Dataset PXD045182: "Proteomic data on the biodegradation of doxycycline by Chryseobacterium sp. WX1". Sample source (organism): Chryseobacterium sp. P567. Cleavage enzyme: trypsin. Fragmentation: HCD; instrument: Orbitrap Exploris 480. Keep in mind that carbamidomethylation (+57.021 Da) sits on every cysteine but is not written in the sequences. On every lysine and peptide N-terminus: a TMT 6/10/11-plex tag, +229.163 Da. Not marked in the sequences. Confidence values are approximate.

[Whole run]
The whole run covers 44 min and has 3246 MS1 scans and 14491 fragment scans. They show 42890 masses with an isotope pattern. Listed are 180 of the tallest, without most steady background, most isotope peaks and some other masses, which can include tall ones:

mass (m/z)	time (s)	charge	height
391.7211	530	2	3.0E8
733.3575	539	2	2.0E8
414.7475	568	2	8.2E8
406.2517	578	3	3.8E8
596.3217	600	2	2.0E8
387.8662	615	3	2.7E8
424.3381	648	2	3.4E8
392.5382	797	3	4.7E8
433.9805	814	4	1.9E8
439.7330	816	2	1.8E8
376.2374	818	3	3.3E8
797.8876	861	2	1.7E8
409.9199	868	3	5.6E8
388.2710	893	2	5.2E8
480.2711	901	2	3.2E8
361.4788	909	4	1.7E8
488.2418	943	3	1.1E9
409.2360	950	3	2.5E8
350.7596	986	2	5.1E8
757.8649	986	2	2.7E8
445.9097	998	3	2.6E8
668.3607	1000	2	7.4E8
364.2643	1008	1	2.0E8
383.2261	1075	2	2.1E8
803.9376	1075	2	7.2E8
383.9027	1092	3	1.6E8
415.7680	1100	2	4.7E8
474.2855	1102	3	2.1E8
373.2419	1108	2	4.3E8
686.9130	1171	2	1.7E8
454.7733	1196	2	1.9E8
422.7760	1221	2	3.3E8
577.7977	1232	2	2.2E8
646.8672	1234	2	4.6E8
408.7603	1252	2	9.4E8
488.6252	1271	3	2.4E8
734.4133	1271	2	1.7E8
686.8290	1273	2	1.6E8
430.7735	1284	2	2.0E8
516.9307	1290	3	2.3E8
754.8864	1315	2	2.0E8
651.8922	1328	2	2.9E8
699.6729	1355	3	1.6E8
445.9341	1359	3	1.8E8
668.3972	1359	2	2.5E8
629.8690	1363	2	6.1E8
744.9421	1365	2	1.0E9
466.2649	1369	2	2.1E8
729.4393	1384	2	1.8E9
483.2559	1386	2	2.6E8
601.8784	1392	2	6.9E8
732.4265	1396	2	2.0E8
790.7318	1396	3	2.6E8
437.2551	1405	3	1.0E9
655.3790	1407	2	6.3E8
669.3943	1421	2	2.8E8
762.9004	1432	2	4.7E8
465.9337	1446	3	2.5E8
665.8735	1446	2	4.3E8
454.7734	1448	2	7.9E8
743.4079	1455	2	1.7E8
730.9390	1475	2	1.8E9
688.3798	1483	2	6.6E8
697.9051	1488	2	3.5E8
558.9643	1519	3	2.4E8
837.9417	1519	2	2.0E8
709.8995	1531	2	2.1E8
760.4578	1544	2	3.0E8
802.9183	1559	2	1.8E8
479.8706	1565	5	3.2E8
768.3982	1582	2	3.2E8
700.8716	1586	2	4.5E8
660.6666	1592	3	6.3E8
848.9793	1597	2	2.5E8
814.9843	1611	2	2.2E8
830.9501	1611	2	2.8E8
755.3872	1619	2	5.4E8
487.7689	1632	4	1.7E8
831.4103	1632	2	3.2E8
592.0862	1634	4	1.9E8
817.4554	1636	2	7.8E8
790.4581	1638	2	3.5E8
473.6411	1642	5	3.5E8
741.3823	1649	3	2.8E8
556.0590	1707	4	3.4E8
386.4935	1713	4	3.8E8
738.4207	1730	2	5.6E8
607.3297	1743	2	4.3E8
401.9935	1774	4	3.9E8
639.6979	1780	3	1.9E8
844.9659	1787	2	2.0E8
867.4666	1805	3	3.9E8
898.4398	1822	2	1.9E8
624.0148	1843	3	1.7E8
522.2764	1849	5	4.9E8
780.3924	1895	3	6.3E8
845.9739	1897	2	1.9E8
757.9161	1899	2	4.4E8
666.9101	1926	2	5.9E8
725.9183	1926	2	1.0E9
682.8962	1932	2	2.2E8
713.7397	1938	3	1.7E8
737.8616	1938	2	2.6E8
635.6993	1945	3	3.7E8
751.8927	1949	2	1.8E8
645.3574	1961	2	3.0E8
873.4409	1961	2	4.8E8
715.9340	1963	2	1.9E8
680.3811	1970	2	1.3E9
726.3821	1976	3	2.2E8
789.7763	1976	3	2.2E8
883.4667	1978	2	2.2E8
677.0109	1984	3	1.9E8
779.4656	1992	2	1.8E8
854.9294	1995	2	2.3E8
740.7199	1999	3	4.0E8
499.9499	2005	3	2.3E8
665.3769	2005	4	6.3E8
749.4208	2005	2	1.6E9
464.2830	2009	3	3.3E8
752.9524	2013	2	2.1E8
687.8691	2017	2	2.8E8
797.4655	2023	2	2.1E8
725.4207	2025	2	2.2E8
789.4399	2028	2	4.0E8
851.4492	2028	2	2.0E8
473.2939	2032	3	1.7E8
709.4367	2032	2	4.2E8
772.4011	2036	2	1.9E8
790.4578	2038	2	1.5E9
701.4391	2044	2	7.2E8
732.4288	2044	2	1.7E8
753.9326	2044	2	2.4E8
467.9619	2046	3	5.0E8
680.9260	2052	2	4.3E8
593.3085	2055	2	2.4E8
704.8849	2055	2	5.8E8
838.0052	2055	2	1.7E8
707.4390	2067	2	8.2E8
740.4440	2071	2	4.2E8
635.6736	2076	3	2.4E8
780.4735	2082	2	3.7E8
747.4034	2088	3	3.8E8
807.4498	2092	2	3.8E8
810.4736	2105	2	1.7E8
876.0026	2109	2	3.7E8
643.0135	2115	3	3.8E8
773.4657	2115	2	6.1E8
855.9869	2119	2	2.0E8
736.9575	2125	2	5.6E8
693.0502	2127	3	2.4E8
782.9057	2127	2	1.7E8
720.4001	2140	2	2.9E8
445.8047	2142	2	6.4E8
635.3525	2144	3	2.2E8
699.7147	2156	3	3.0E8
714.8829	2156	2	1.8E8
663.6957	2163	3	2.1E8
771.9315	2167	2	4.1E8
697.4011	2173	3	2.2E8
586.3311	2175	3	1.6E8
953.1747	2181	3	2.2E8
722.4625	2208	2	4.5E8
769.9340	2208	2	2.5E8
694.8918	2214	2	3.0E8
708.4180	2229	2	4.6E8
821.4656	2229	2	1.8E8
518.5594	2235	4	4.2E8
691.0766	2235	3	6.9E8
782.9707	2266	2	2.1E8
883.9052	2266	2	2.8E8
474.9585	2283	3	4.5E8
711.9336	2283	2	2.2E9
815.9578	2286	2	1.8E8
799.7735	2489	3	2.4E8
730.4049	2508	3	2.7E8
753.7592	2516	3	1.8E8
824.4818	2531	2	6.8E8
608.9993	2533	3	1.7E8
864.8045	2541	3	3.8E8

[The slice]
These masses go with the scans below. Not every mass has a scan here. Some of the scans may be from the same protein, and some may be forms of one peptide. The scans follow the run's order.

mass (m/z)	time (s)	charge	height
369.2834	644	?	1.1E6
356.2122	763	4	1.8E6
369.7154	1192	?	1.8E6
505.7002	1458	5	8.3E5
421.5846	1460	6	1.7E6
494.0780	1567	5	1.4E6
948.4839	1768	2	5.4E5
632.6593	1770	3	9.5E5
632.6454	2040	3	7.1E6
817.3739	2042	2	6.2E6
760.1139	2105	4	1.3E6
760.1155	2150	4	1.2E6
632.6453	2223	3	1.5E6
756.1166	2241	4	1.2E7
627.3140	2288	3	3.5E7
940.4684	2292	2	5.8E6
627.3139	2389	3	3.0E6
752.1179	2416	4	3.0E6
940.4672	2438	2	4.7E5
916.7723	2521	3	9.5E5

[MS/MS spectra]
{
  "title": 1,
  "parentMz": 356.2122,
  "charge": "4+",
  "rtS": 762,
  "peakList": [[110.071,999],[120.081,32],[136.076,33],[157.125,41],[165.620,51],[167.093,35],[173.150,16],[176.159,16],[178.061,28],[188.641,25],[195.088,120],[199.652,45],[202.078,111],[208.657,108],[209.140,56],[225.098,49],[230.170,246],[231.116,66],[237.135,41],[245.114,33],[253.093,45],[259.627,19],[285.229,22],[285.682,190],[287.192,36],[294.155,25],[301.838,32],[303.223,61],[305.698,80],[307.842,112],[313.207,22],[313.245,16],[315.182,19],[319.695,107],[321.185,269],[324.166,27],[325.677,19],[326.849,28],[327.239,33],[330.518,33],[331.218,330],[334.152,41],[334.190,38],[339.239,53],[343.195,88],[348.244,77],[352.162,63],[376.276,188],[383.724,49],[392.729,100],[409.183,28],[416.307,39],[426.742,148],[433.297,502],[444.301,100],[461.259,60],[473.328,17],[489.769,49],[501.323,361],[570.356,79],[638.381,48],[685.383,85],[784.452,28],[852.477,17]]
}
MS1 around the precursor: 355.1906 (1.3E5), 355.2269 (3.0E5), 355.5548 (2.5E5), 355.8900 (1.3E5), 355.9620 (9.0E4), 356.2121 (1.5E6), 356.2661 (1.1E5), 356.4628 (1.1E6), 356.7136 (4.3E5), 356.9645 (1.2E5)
Explained peaks: 376.28 (y1 +K), 188.64 (y1++), 433.30 (y2 +G), 570.36 (y3 +H), 285.68 (y3++), 685.38 (y4 +D), 343.20 (y4++), 784.45 (y5 +V), 392.73 (y5++), 461.26 (y6++ +H), 307.84 (y6+++), 489.77 (y7++ +G), 326.85 (y7+++), 331.22 (b1 +T), 444.30 (b2 +I), 501.32 (b3 +G), 638.38 (b4 +H), 319.70 (b4++), 852.48 (b6 +VD), 426.74 (b6++), 330.52 (b7+++ +H), 334.19 (y4-H2O++), 383.72 (y5-H2O++), 303.22 (a1), 416.31 (a2), 473.33 (a3), 167.09 (int GH-CO), 195.09 (int GH), 209.14 (int HV-CO), 225.10 (int DH-CO), 237.14 (int HV), 253.09 (int DH), 294.16 (int GHV), 352.16 (int HVD), 409.18 (int GHVD), 110.07 (Imm-H), 230.17 (whole tag)
Interpretation: TIGHVDHGK
Probability correct: 0.99
Protein: Elongation factor Tu (tuf, A0A0N0ZV85, Chryseobacterium indologenes)

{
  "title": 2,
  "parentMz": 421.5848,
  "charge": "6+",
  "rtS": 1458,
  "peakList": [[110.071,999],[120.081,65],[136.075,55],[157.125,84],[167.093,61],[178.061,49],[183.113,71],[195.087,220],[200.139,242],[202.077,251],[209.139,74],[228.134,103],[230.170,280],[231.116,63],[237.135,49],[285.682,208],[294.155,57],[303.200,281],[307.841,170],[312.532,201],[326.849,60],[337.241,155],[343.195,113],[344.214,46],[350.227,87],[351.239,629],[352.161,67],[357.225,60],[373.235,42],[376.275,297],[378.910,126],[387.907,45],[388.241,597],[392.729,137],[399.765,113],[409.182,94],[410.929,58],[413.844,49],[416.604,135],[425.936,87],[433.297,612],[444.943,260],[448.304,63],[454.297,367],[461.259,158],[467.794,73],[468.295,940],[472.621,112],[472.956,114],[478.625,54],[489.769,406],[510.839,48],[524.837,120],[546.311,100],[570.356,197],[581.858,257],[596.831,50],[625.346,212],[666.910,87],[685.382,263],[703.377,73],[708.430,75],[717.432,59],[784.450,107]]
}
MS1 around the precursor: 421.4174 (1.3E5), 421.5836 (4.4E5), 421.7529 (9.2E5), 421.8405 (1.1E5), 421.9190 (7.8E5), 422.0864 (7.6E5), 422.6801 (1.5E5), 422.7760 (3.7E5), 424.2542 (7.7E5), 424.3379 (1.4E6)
Compared with scan 1, this peptide measures about 1102.65 Da heavier. Recurring here: scan 1's y4, y4++, y5, y5++, y6++, y6+++, y7++ and y7+++.
Explained peaks: 376.28 (y1 +K), 433.30 (y2 +G), 570.36 (y3 +H), 285.68 (y3++), 685.38 (y4 +D), 343.20 (y4++), 784.45 (y5 +V), 392.73 (y5++), 461.26 (y6++ +H), 307.84 (y6+++), 489.77 (y7++ +G), 326.85 (y7+++), 546.31 (y8++ +I), 596.83 (y9++ +T), 625.35 (y10++ +G), 344.21 (b1 +N), 351.24 (b2++ +K), 399.77 (b3++ +P), 468.30 (b4++ +H), 312.53 (b4+++), 524.84 (b5++ +L), 350.23 (b5+++), 581.86 (b6++ +N), 388.24 (b6+++), 425.94 (b7+++ +I), 666.91 (b8++ +G), 444.94 (b8+++), 717.43 (b9++ +T), 478.63 (b9+++), 708.43 (b9-H2O++), 167.09 (int GH-CO), 195.09 (int GH), 200.14 (int LN-CO), 209.14 (int HV-CO), 228.13 (int LN), 237.14 (int HV), 294.16 (int GHV), 352.16 (int HVD), 409.18 (int GHVD), 110.07 (Imm-H), 230.17 (whole tag)
Interpretation: NKPHLNIGTIGHVDHGK
Probability correct: 0.99
Protein: Elongation factor Tu (tuf, A0A0N0ZV85, Chryseobacterium indologenes)

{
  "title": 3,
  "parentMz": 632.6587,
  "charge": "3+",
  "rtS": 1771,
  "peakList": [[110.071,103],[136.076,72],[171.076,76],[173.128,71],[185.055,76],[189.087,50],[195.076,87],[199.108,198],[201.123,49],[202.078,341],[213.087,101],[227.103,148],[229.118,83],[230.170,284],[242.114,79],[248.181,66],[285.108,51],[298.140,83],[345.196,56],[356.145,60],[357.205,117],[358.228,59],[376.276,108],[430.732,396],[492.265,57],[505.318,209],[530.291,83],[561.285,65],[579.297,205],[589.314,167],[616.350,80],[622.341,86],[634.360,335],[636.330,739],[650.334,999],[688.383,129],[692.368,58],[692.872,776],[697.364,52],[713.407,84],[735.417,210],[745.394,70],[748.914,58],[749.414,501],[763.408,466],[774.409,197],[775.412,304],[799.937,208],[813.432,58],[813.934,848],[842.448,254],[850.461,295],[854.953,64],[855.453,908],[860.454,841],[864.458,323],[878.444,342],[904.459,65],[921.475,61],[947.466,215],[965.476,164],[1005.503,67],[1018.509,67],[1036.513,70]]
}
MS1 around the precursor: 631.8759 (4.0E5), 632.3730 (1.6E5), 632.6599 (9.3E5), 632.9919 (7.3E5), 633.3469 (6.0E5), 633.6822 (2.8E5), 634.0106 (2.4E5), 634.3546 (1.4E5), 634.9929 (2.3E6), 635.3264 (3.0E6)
Explained peaks: 505.32 (y2 +KE), 634.36 (y3 +E), 860.45 (y5 +PE), 430.73 (y5++), 345.20 (b1 +D), 492.27 (b2 +F), 579.30 (b3 +S), 650.33 (b4 +A), 878.44 (b6 +ID), 965.48 (b7 +S), 1036.51 (b8 +A), 616.35 (y3-H2O), 745.39 (y4-H2O), 842.45 (y5-H2O), 561.29 (b3-H2O), 947.47 (b7-H2O), 622.34 (a4), 298.14 (int APE), 356.15 (int PEE), 713.41 (int PEEK), 230.17 (whole tag)
Interpretation: DFSAIDSAPEEKE
Probability correct: 0.99
Protein: a variant or close relative of Elongation factor Tu (tuf, A0A0N0ZV85, Chryseobacterium indologenes)

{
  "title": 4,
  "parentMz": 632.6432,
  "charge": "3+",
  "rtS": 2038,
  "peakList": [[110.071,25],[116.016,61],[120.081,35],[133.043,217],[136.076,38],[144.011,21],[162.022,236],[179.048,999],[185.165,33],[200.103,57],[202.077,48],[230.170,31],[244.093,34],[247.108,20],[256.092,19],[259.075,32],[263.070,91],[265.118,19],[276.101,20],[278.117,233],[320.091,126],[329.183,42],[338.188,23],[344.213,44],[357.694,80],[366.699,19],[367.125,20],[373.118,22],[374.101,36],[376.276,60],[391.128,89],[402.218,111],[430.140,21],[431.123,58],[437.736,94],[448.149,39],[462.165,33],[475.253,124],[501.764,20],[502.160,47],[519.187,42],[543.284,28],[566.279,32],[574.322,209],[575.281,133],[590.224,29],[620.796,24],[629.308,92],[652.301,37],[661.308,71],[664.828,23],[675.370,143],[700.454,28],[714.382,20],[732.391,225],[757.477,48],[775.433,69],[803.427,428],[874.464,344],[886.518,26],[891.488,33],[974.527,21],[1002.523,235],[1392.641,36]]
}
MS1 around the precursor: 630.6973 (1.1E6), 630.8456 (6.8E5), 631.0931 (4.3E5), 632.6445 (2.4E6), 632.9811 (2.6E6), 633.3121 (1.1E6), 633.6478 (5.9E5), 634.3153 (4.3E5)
Explained peaks: 179.05 (y1 +C), 278.12 (y2 +V), 344.21 (b1 +N), 475.25 (b2 +M), 574.32 (b3 +V), 675.37 (b4 +T), 732.39 (b5 +G), 803.43 (b6 +A), 874.46 (b7 +A), 1002.52 (b8 +Q), 1392.64 (b12), 714.38 (b5-H2O), 775.43 (a6), 974.53 (a8), 200.10 (int AQ), 244.09 (int DGA), 263.07 (int M[Oxidation]D), 276.10 (int QM[Oxidation]), 320.09 (int M[Oxidation]DG), 329.18 (int VTGA), 391.13 (int QM[Oxidation]D), 448.15 (int QM[Oxidation]DG), 462.17 (int AQM[Oxidation]D), 133.04 (Imm-C(cam)), 230.17 (whole tag)
Interpretation: NMVTGAAQM[Oxidation]DGAILVC
Probability correct: 0.99
Protein: Elongation factor Tu (tuf, A0A0N0ZV85, Chryseobacterium indologenes)

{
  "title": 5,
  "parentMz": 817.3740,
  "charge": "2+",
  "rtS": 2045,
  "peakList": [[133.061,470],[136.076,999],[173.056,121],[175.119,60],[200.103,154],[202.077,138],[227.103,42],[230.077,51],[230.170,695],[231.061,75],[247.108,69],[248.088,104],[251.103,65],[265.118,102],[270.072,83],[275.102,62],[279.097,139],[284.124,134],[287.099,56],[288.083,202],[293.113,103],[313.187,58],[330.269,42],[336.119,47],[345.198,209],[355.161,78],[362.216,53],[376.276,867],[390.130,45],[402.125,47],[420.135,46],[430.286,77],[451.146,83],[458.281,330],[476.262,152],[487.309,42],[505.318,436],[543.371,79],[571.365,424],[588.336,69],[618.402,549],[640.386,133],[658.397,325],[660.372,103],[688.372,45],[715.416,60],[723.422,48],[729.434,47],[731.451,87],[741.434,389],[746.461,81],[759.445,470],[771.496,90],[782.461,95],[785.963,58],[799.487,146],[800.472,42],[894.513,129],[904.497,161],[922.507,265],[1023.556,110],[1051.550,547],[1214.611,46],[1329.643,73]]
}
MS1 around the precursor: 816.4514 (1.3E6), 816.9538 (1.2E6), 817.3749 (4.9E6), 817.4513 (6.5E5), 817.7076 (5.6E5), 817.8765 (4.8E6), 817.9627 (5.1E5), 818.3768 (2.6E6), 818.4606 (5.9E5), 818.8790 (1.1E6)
Explained peaks: 133.06 (y1 +N), 248.09 (y2 +D), 420.14 (y4 +DG), 345.20 (b1 +D), 458.28 (b2 +L), 571.37 (b3 +L), 658.40 (b4 +S), 759.45 (b5 +T), 922.51 (b6 +Y), 1051.55 (b7 +E), 1214.61 (b8 +Y), 1329.64 (b9 +D), 230.08 (y2-H2O), 231.06 (y2-NH3), 287.10 (y3-H2O), 288.08 (y3-NH3), 402.13 (y4-H2O), 640.39 (b4-H2O), 741.43 (b5-H2O), 904.50 (b6-H2O), 430.29 (a2), 543.37 (a3), 731.45 (a5), 894.51 (a6), 1023.56 (a7), 173.06 (int DG), 247.11 (int TY-H2O), 251.10 (int YD-CO), 265.12 (int TY), 275.10 (int YE-H2O), 279.10 (int YD), 293.11 (int YE), 336.12 (int YDG), 451.15 (int YDGD), 136.08 (Imm-Y), 230.17 (whole tag)
Interpretation: DLLSTYEYDGDN
Probability correct: 0.99
Protein: Elongation factor Tu (tuf, A0A0N0ZV85, Chryseobacterium indologenes)

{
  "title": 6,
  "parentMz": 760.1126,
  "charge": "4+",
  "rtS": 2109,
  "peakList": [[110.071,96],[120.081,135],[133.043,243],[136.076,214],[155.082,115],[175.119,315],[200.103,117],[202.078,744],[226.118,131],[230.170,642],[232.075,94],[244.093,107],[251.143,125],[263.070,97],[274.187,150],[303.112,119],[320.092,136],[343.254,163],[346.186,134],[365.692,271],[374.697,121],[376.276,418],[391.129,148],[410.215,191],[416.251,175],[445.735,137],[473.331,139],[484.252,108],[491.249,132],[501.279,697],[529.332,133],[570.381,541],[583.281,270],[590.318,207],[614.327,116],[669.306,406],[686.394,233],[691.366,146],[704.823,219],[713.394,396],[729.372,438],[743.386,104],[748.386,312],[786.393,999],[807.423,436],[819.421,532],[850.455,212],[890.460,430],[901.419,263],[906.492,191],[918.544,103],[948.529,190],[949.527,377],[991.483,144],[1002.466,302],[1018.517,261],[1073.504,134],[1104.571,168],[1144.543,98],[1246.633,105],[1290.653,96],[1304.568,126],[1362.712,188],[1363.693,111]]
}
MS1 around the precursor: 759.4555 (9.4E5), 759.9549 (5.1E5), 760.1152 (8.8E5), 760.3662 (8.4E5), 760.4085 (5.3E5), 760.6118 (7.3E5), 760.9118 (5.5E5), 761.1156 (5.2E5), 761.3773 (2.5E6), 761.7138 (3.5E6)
Explained peaks: 175.12 (y1 +R), 501.28 (y4 +PQT), 251.14 (y4++), 729.37 (y6 +PM), 786.39 (y7 +G), 901.42 (y8 +D), 1002.47 (y9 +T), 1073.50 (y10 +A), 1144.54 (y11 +A), 1304.57 (y12 +C), 491.25 (b2 +NM[Oxidation]), 590.32 (b3 +V), 691.37 (b4 +T), 748.39 (b5 +G), 819.42 (b6 +A), 890.46 (b7 +A), 1018.52 (b8 +Q), 484.25 (y4-NH3), 200.10 (int GAA), 244.09 (int DGA), 303.11 (int CAA), 320.09 (int M[Oxidation]DG), 391.13 (int QM[Oxidation]D), 133.04 (Imm-C(cam)), 230.17 (whole tag)
Interpretation: NM[Oxidation]VTGAAQM[Oxidation]DGAILVCAATDGPMPQTR
Probability correct: 0.99
Protein: Elongation factor Tu (tuf, A0A0N0ZV85, Chryseobacterium indologenes)

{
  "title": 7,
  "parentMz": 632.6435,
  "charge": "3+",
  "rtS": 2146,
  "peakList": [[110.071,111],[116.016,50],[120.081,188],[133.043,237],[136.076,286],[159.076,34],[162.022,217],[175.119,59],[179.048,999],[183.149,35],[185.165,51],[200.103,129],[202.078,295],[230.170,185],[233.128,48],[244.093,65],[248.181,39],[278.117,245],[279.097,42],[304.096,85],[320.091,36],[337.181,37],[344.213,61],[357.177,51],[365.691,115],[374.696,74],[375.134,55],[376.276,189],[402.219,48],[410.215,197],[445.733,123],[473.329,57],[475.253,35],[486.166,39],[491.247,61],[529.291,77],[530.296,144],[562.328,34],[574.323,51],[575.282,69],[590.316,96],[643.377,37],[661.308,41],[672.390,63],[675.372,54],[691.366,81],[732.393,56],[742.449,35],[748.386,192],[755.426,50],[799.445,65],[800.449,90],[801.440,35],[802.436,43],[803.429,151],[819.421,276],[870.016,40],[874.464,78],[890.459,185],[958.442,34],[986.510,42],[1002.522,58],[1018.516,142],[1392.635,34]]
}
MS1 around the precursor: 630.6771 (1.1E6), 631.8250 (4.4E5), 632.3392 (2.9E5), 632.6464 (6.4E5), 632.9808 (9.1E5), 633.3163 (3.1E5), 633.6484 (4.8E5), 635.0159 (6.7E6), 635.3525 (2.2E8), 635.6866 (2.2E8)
Same precursor as scan 4, but 2 min later. A modification may sit on another residue here, which would move the fragments between the two sites. The peaks in common include that scan's b1, b12, y1 and y2.
Explained peaks: 179.05 (y1 +C), 278.12 (y2 +V), 344.21 (b1 +N), 491.25 (b2 +M[Oxidation]), 590.32 (b3 +V), 691.37 (b4 +T), 748.39 (b5 +G), 819.42 (b6 +A), 890.46 (b7 +A), 1018.52 (b8 +Q), 1392.64 (b12), 755.43 (b6-CH4SO), 200.10 (int GAA), 244.09 (int DGA), 304.10 (int MDG), 357.18 (int DGAI), 375.13 (int QMD), 133.04 (Imm-C(cam)), 230.17 (whole tag)
Interpretation: NM[Oxidation]VTGAAQMDGAILVC
Probability correct: 0.99
Protein: Elongation factor Tu (tuf, A0A0N0ZV85, Chryseobacterium indologenes)

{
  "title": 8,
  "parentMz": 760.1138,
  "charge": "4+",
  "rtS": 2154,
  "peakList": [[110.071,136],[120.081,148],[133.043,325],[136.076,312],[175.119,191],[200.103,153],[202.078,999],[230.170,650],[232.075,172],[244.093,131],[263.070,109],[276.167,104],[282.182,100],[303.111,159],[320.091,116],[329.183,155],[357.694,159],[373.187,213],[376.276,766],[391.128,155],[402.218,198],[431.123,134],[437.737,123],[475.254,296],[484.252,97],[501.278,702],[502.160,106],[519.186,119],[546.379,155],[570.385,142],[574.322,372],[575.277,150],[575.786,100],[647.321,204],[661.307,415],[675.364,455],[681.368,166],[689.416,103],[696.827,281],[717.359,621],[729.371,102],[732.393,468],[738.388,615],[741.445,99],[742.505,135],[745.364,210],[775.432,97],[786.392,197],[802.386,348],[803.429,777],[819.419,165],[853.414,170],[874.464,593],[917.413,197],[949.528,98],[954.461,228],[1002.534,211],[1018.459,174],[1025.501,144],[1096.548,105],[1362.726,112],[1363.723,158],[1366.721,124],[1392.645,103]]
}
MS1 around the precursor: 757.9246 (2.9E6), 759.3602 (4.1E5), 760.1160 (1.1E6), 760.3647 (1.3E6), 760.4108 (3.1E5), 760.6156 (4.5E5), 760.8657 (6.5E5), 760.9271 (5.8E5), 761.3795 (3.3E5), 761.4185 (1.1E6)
Compared with scan 4, this peptide measures about 1141.52 Da heavier. Recurring here: scan 4's b2, b3, b4, b5, b6, b7, b8 and b12.
Explained peaks: 175.12 (y1 +R), 276.17 (y2 +T), 501.28 (y4 +PQ), 745.36 (y6 +PM[Oxidation]), 373.19 (y6++), 802.39 (y7 +G), 917.41 (y8 +D), 1018.46 (y9 +T), 475.25 (b2 +NM), 574.32 (b3 +V), 675.36 (b4 +T), 732.39 (b5 +G), 803.43 (b6 +A), 874.46 (b7 +A), 1002.53 (b8 +Q), 1392.65 (b12), 484.25 (y4-NH3), 681.37 (y6-CH4SO), 738.39 (y7-CH4SO), 853.41 (y8-CH4SO), 954.46 (y9-CH4SO), 1025.50 (y10-CH4SO), 775.43 (a6), 200.10 (int GAA), 244.09 (int DGA), 303.11 (int CAA), 320.09 (int M[Oxidation]DG), 329.18 (int VTGA), 391.13 (int QM[Oxidation]D), 133.04 (Imm-C(cam)), 230.17 (whole tag)
Interpretation: NMVTGAAQM[Oxidation]DGAILVCAATDGPM[Oxidation]PQTR
Probability correct: 0.99
Protein: Elongation factor Tu (tuf, A0A0N0ZV85, Chryseobacterium indologenes)

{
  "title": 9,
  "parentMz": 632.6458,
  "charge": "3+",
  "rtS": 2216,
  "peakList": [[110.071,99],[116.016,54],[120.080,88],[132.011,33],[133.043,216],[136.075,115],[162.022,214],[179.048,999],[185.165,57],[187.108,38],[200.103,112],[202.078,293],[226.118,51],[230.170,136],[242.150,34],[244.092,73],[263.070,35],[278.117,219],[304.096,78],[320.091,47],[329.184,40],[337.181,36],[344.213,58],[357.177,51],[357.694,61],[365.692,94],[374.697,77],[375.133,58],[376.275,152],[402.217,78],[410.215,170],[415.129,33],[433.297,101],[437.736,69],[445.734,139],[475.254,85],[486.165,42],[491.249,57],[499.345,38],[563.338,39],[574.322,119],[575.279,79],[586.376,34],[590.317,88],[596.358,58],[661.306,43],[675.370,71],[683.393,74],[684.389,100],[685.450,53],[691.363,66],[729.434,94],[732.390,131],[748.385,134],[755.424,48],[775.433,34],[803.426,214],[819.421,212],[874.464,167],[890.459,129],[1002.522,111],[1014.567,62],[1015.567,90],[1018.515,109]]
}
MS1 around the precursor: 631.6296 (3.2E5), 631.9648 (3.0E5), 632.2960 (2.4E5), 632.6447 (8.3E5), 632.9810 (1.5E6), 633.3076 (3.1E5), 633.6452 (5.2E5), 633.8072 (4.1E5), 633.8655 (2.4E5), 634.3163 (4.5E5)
The same precursor as scan 7. Recurring here: that scan's b3, b4, b5, b6, b7, b8, y1 and y2.
Explained peaks: 179.05 (y1 +C), 278.12 (y2 +V), 344.21 (b1 +N), 491.25 (b2 +M[Oxidation]), 590.32 (b3 +V), 691.36 (b4 +T), 748.39 (b5 +G), 819.42 (b6 +A), 890.46 (b7 +A), 1018.52 (b8 +Q), 684.39 (b5-CH4SO), 755.42 (b6-CH4SO), 200.10 (int GAA), 242.15 (int GAI), 244.09 (int DGA), 304.10 (int MDG), 329.18 (int VTGA), 357.18 (int DGAI), 375.13 (int QMD), 133.04 (Imm-C(cam)), 230.17 (whole tag)
Interpretation: NM[Oxidation]VTGAAQMDGAILVC
Probability correct: 0.65
Other candidates: NMVTGAAQM[Oxidation]DGAILVC, probability 0.30
The doubt is over which residue is modified.
Protein: Elongation factor Tu (tuf, A0A0N0ZV85, Chryseobacterium indologenes)

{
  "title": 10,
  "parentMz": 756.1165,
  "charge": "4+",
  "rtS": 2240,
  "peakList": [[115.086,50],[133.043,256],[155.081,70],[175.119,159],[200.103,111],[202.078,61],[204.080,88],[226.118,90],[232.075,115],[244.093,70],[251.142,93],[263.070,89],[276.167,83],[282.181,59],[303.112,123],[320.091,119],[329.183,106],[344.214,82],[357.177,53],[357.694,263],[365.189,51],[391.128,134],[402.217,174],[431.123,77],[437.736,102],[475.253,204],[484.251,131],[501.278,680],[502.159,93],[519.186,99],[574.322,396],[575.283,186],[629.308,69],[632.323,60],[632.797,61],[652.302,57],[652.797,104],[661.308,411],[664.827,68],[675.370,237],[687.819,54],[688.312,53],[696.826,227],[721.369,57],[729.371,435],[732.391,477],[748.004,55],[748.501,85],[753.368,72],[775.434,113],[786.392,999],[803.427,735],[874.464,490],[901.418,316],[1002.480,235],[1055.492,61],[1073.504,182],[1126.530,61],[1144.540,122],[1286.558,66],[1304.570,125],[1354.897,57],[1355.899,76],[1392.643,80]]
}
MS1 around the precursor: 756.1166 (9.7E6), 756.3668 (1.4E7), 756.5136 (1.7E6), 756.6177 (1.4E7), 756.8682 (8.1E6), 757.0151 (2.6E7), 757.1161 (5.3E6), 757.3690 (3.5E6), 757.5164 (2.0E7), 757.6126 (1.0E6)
Against scan 6, this peptide measures about 15.98 Da lighter. Shared peaks include that scan's y4, y4++, y6, y7, y8, y10, y11 and y12. Shifted by that mass: that scan's b2 to 475.25, b3 to 574.32, b4 to 675.37, b5 to 732.39, b6 to 803.43.
Explained peaks: 175.12 (y1 +R), 276.17 (y2 +T), 501.28 (y4 +PQ), 251.14 (y4++), 632.32 (y5 +M), 729.37 (y6 +P), 365.19 (y6++), 786.39 (y7 +G), 901.42 (y8 +D), 1073.50 (y10 +AT), 1144.54 (y11 +A), 1304.57 (y12 +C), 344.21 (b1 +N), 475.25 (b2 +M), 574.32 (b3 +V), 675.37 (b4 +T), 732.39 (b5 +G), 803.43 (b6 +A), 874.46 (b7 +A), 1392.64 (b12), 484.25 (y4-NH3), 1055.49 (y10-H2O), 1126.53 (y11-H2O), 1286.56 (y12-H2O), 775.43 (a6), 155.08 (int GP), 200.10 (int AQ), 204.08 (int CA-CO), 226.12 (int PQ), 232.08 (int CA), 244.09 (int DGA), 263.07 (int M[Oxidation]D), 303.11 (int CAA), 320.09 (int M[Oxidation]DG), 329.18 (int VTGA), 357.18 (int DGAI), 391.13 (int QM[Oxidation]D), 133.04 (Imm-C(cam))
Interpretation: NMVTGAAQM[Oxidation]DGAILVCAATDGPMPQTR
Probability correct: 0.99
Protein: Elongation factor Tu (tuf, A0A0N0ZV85, Chryseobacterium indologenes)

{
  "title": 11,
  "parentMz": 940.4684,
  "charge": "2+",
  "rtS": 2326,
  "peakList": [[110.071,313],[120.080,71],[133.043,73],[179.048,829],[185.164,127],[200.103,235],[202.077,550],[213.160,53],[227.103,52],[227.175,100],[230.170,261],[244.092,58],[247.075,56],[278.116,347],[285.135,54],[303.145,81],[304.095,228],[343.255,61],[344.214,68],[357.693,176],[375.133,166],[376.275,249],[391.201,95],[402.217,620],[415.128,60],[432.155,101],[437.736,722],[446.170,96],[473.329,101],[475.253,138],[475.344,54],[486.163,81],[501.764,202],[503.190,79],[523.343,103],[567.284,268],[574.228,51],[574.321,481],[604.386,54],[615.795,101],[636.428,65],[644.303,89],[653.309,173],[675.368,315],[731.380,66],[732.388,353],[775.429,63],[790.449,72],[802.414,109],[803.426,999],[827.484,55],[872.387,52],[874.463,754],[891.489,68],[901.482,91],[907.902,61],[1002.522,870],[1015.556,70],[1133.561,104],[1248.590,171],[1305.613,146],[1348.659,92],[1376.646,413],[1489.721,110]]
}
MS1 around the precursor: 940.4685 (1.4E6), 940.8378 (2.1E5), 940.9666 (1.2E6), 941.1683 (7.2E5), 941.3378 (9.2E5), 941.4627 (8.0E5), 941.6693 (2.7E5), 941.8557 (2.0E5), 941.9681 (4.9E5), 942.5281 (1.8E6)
Compared with scan 4, this peptide measures about 15.99 Da lighter. The peaks in common include that scan's b3, b4, b5, b6, b7, b8, y1 and y2. Moved by the same mass: that scan's b12 to 1376.65.
Explained peaks: 179.05 (y1 +C), 278.12 (y2 +V), 391.20 (y3 +L), 344.21 (b1 +N), 475.25 (b2 +M), 574.32 (b3 +V), 675.37 (b4 +T), 732.39 (b5 +G), 803.43 (b6 +A), 874.46 (b7 +A), 1002.52 (b8 +Q), 1133.56 (b9 +M), 1248.59 (b10 +D), 1305.61 (b11 +G), 1376.65 (b12 +A), 1489.72 (b13 +I), 775.43 (a6), 1348.66 (a12), 185.16 (int LV-CO), 200.10 (int AQ), 213.16 (int LV), 227.18 (int IL), 244.09 (int DGA), 247.08 (int MD), 304.10 (int MDG), 375.13 (int QMD), 432.16 (int QMDG), 446.17 (int AQMD), 133.04 (Imm-C(cam)), 230.17 (whole tag)
Interpretation: NMVTGAAQMDGAILVC
Probability correct: 0.99
Protein: Elongation factor Tu (tuf, A0A0N0ZV85, Chryseobacterium indologenes)

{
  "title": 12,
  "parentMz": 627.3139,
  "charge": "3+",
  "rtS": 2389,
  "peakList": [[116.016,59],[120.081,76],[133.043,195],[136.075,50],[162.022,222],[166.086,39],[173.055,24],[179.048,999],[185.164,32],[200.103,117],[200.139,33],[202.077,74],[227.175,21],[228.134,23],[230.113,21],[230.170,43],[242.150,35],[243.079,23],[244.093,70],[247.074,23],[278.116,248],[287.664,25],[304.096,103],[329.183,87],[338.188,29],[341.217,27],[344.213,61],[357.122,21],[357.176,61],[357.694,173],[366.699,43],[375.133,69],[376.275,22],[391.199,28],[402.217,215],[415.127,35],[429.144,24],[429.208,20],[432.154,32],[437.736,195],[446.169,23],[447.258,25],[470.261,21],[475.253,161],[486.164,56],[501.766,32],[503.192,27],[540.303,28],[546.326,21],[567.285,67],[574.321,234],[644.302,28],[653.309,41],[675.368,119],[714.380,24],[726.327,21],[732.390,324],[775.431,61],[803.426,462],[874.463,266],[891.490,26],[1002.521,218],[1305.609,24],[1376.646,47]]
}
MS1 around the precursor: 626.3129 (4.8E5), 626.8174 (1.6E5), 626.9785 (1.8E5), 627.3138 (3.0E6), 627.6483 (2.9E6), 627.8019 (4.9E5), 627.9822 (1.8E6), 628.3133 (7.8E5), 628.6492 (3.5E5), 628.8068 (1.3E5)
The same neutral mass as scan 11, at another charge. Recurring here: scan 11's b6, b7, b8, b11, b12, y1, y2 and y3.
Explained peaks: 179.05 (y1 +C), 278.12 (y2 +V), 391.20 (y3 +L), 344.21 (b1 +N), 475.25 (b2 +M), 574.32 (b3 +V), 675.37 (b4 +T), 732.39 (b5 +G), 803.43 (b6 +A), 874.46 (b7 +A), 1002.52 (b8 +Q), 1305.61 (b11 +MDG), 1376.65 (b12 +A), 714.38 (b5-H2O), 447.26 (a2), 546.33 (a3), 775.43 (a6), 173.06 (int DG), 200.10 (int AQ), 227.18 (int IL), 230.11 (int TGA), 242.15 (int GAI), 244.09 (int DGA), 247.07 (int MD), 304.10 (int MDG), 329.18 (int VTGA), 357.18 (int DGAI), 375.13 (int QMD), 432.15 (int QMDG), 446.17 (int AQMD), 133.04 (Imm-C(cam)), 230.17 (whole tag)
Interpretation: NMVTGAAQMDGAILVC
Probability correct: 0.99
Protein: Elongation factor Tu (tuf, A0A0N0ZV85, Chryseobacterium indologenes)

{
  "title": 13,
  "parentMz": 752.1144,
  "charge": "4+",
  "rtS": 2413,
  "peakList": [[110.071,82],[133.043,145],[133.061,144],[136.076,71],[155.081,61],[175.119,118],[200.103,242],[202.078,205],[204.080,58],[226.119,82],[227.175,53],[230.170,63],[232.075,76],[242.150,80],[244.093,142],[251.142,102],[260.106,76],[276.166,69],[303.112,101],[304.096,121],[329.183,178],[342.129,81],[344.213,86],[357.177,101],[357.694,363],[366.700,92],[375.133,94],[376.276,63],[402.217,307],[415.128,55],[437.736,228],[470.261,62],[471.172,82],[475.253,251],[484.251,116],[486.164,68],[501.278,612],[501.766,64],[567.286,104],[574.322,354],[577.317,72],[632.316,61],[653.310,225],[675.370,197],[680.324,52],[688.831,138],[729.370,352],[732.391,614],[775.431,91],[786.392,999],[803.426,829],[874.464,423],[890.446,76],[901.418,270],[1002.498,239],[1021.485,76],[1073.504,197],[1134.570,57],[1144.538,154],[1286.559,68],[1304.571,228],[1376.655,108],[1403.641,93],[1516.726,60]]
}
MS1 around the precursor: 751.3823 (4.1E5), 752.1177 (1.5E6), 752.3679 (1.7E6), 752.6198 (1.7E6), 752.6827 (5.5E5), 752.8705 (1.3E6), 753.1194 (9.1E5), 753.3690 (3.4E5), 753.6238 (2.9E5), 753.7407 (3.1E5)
Compared with scan 10, the neutral mass is about 16.01 Da lighter. The peaks in common include scan 10's y4++, y5, y6, y7, y8, y10, y11 and y12. Moved by the same mass: scan 10's b12 to 1376.66.
Explained peaks: 175.12 (y1 +R), 276.17 (y2 +T), 501.28 (y4 +PQ), 251.14 (y4++), 632.32 (y5 +M), 729.37 (y6 +P), 786.39 (y7 +G), 901.42 (y8 +D), 1073.50 (y10 +AT), 1144.54 (y11 +A), 1304.57 (y12 +C), 1403.64 (y13 +V), 1516.73 (y14 +L), 344.21 (b1 +N), 475.25 (b2 +M), 574.32 (b3 +V), 675.37 (b4 +T), 732.39 (b5 +G), 803.43 (b6 +A), 874.46 (b7 +A), 1376.66 (b12), 484.25 (y4-NH3), 1286.56 (y12-H2O), 775.43 (a6), 155.08 (int GP), 200.10 (int AQ), 204.08 (int CA-CO), 226.12 (int PQ), 227.18 (int IL), 232.08 (int CA), 242.15 (int GAI), 244.09 (int DGA), 260.11 (int QM), 303.11 (int CAA), 304.10 (int MDG), 329.18 (int VTGA), 357.18 (int DGAI), 375.13 (int QMD), 133.04 (Imm-C(cam)), 230.17 (whole tag)
Interpretation: NMVTGAAQMDGAILVCAATDGPMPQTR
Probability correct: 0.99
Protein: Elongation factor Tu (tuf, A0A0N0ZV85, Chryseobacterium indologenes)

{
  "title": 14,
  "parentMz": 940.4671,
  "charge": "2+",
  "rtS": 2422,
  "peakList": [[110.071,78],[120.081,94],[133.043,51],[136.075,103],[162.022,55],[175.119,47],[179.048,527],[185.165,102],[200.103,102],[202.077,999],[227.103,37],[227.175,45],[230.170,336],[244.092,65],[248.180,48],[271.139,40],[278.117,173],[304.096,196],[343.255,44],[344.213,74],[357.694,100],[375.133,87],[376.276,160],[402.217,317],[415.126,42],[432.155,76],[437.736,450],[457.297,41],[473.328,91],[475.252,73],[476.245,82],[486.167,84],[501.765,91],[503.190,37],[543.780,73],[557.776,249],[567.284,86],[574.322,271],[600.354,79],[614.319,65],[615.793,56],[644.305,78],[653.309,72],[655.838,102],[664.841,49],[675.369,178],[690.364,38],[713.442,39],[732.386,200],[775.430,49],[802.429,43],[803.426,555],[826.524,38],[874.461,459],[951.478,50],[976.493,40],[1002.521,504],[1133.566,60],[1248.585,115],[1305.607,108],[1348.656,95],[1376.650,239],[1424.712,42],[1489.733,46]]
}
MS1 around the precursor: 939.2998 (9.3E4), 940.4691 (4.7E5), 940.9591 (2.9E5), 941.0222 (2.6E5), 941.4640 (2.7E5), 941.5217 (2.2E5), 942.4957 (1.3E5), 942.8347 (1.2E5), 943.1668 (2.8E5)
Same neutral mass as scan 12, in a different charge state. The peaks in common include scan 12's b5, b6, b7, b8, b11, b12, y1 and y2.
Explained peaks: 179.05 (y1 +C), 278.12 (y2 +V), 344.21 (b1 +N), 475.25 (b2 +M), 574.32 (b3 +V), 675.37 (b4 +T), 732.39 (b5 +G), 803.43 (b6 +A), 874.46 (b7 +A), 1002.52 (b8 +Q), 1133.57 (b9 +M), 1248.59 (b10 +D), 1305.61 (b11 +G), 1376.65 (b12 +A), 1489.73 (b13 +I), 775.43 (a6), 1348.66 (a12), 200.10 (int GAA), 244.09 (int DGA), 271.14 (int AAQ), 304.10 (int MDG), 375.13 (int QMD), 432.16 (int QMDG), 133.04 (Imm-C(cam)), 230.17 (whole tag)
Interpretation: NMVTGAAQMDGAILVC
Probability correct: 0.99
Protein: Elongation factor Tu (tuf, A0A0N0ZV85, Chryseobacterium indologenes)

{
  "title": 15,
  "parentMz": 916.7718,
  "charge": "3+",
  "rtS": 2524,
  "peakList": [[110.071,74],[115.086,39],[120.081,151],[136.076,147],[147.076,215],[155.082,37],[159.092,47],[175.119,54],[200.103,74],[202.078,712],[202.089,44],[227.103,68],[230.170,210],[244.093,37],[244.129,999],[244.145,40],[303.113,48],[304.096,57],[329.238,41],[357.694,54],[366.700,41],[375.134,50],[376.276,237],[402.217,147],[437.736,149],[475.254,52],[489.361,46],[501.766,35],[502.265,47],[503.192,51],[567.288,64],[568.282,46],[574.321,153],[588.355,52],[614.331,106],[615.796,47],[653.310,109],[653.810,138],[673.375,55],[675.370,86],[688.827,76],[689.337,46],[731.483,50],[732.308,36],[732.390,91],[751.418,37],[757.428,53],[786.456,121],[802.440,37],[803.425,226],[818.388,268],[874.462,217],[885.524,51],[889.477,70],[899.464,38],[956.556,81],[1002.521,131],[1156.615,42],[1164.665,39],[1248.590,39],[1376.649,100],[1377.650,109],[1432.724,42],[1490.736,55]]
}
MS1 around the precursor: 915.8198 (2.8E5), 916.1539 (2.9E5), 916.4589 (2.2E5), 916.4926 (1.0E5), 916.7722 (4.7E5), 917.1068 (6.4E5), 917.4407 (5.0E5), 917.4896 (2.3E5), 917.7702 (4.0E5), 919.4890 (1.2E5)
Against scan 13, this peptide measures about 257.13 Da lighter. Recurring here: scan 13's b2, b3, b4, b5, b6, b7 and b12.
Explained peaks: 147.08 (y1 +Q), 244.13 (y2 +P), 475.25 (b2 +NM), 574.32 (b3 +V), 675.37 (b4 +T), 732.39 (b5 +G), 803.43 (b6 +A), 874.46 (b7 +A), 1002.52 (b8 +Q), 1248.59 (b10 +MD), 1376.65 (b12 +GA), 227.10 (y2-NH3), 200.10 (int GAA), 244.09 (int DGA), 303.11 (int CAA), 304.10 (int MDG), 375.13 (int QMD), 230.17 (whole tag), 1377.65 (b12 isotope)
Interpretation: NMVTGAAQMDGAILVCAATDGPMPQ
Probability correct: 0.90
Protein: Elongation factor Tu (tuf, A0A0N0ZV85, Chryseobacterium indologenes)

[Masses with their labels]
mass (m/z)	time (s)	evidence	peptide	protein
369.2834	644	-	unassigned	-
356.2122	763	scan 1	TIGHVDHGK	tuf
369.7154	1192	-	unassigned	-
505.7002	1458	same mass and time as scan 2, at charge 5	NKPHLNIGTIGHVDHGK	tuf
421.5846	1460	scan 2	NKPHLNIGTIGHVDHGK	tuf
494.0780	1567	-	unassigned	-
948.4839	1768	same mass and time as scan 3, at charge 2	DFSAIDSAPEEKE	a variant or close relative of tuf
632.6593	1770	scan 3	DFSAIDSAPEEKE	a variant or close relative of tuf
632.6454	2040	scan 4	NMVTGAAQM[Oxidation]DGAILVC	tuf
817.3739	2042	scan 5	DLLSTYEYDGDN	tuf
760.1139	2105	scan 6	NM[Oxidation]VTGAAQM[Oxidation]DGAILVCAATDGPMPQTR	tuf
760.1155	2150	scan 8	NMVTGAAQM[Oxidation]DGAILVCAATDGPM[Oxidation]PQTR	tuf
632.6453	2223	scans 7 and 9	NM[Oxidation]VTGAAQMDGAILVC	tuf
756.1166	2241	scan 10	NMVTGAAQM[Oxidation]DGAILVCAATDGPMPQTR	tuf
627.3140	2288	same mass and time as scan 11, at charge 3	NMVTGAAQMDGAILVC	tuf
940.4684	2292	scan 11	NMVTGAAQMDGAILVC	tuf
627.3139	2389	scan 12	NMVTGAAQMDGAILVC	tuf
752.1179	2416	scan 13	NMVTGAAQMDGAILVCAATDGPMPQTR	tuf
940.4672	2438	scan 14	NMVTGAAQMDGAILVC	tuf
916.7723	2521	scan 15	NMVTGAAQMDGAILVCAATDGPMPQ	tuf

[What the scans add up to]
- Scans 1, 2, 3, 4, 5, 6, 7, 8, 9, 10, 11, 12, 13, 14 and 15: 7 peptides of Elongation factor Tu (tuf, A0A0N0ZV85, Chryseobacterium indologenes) or of its close relatives.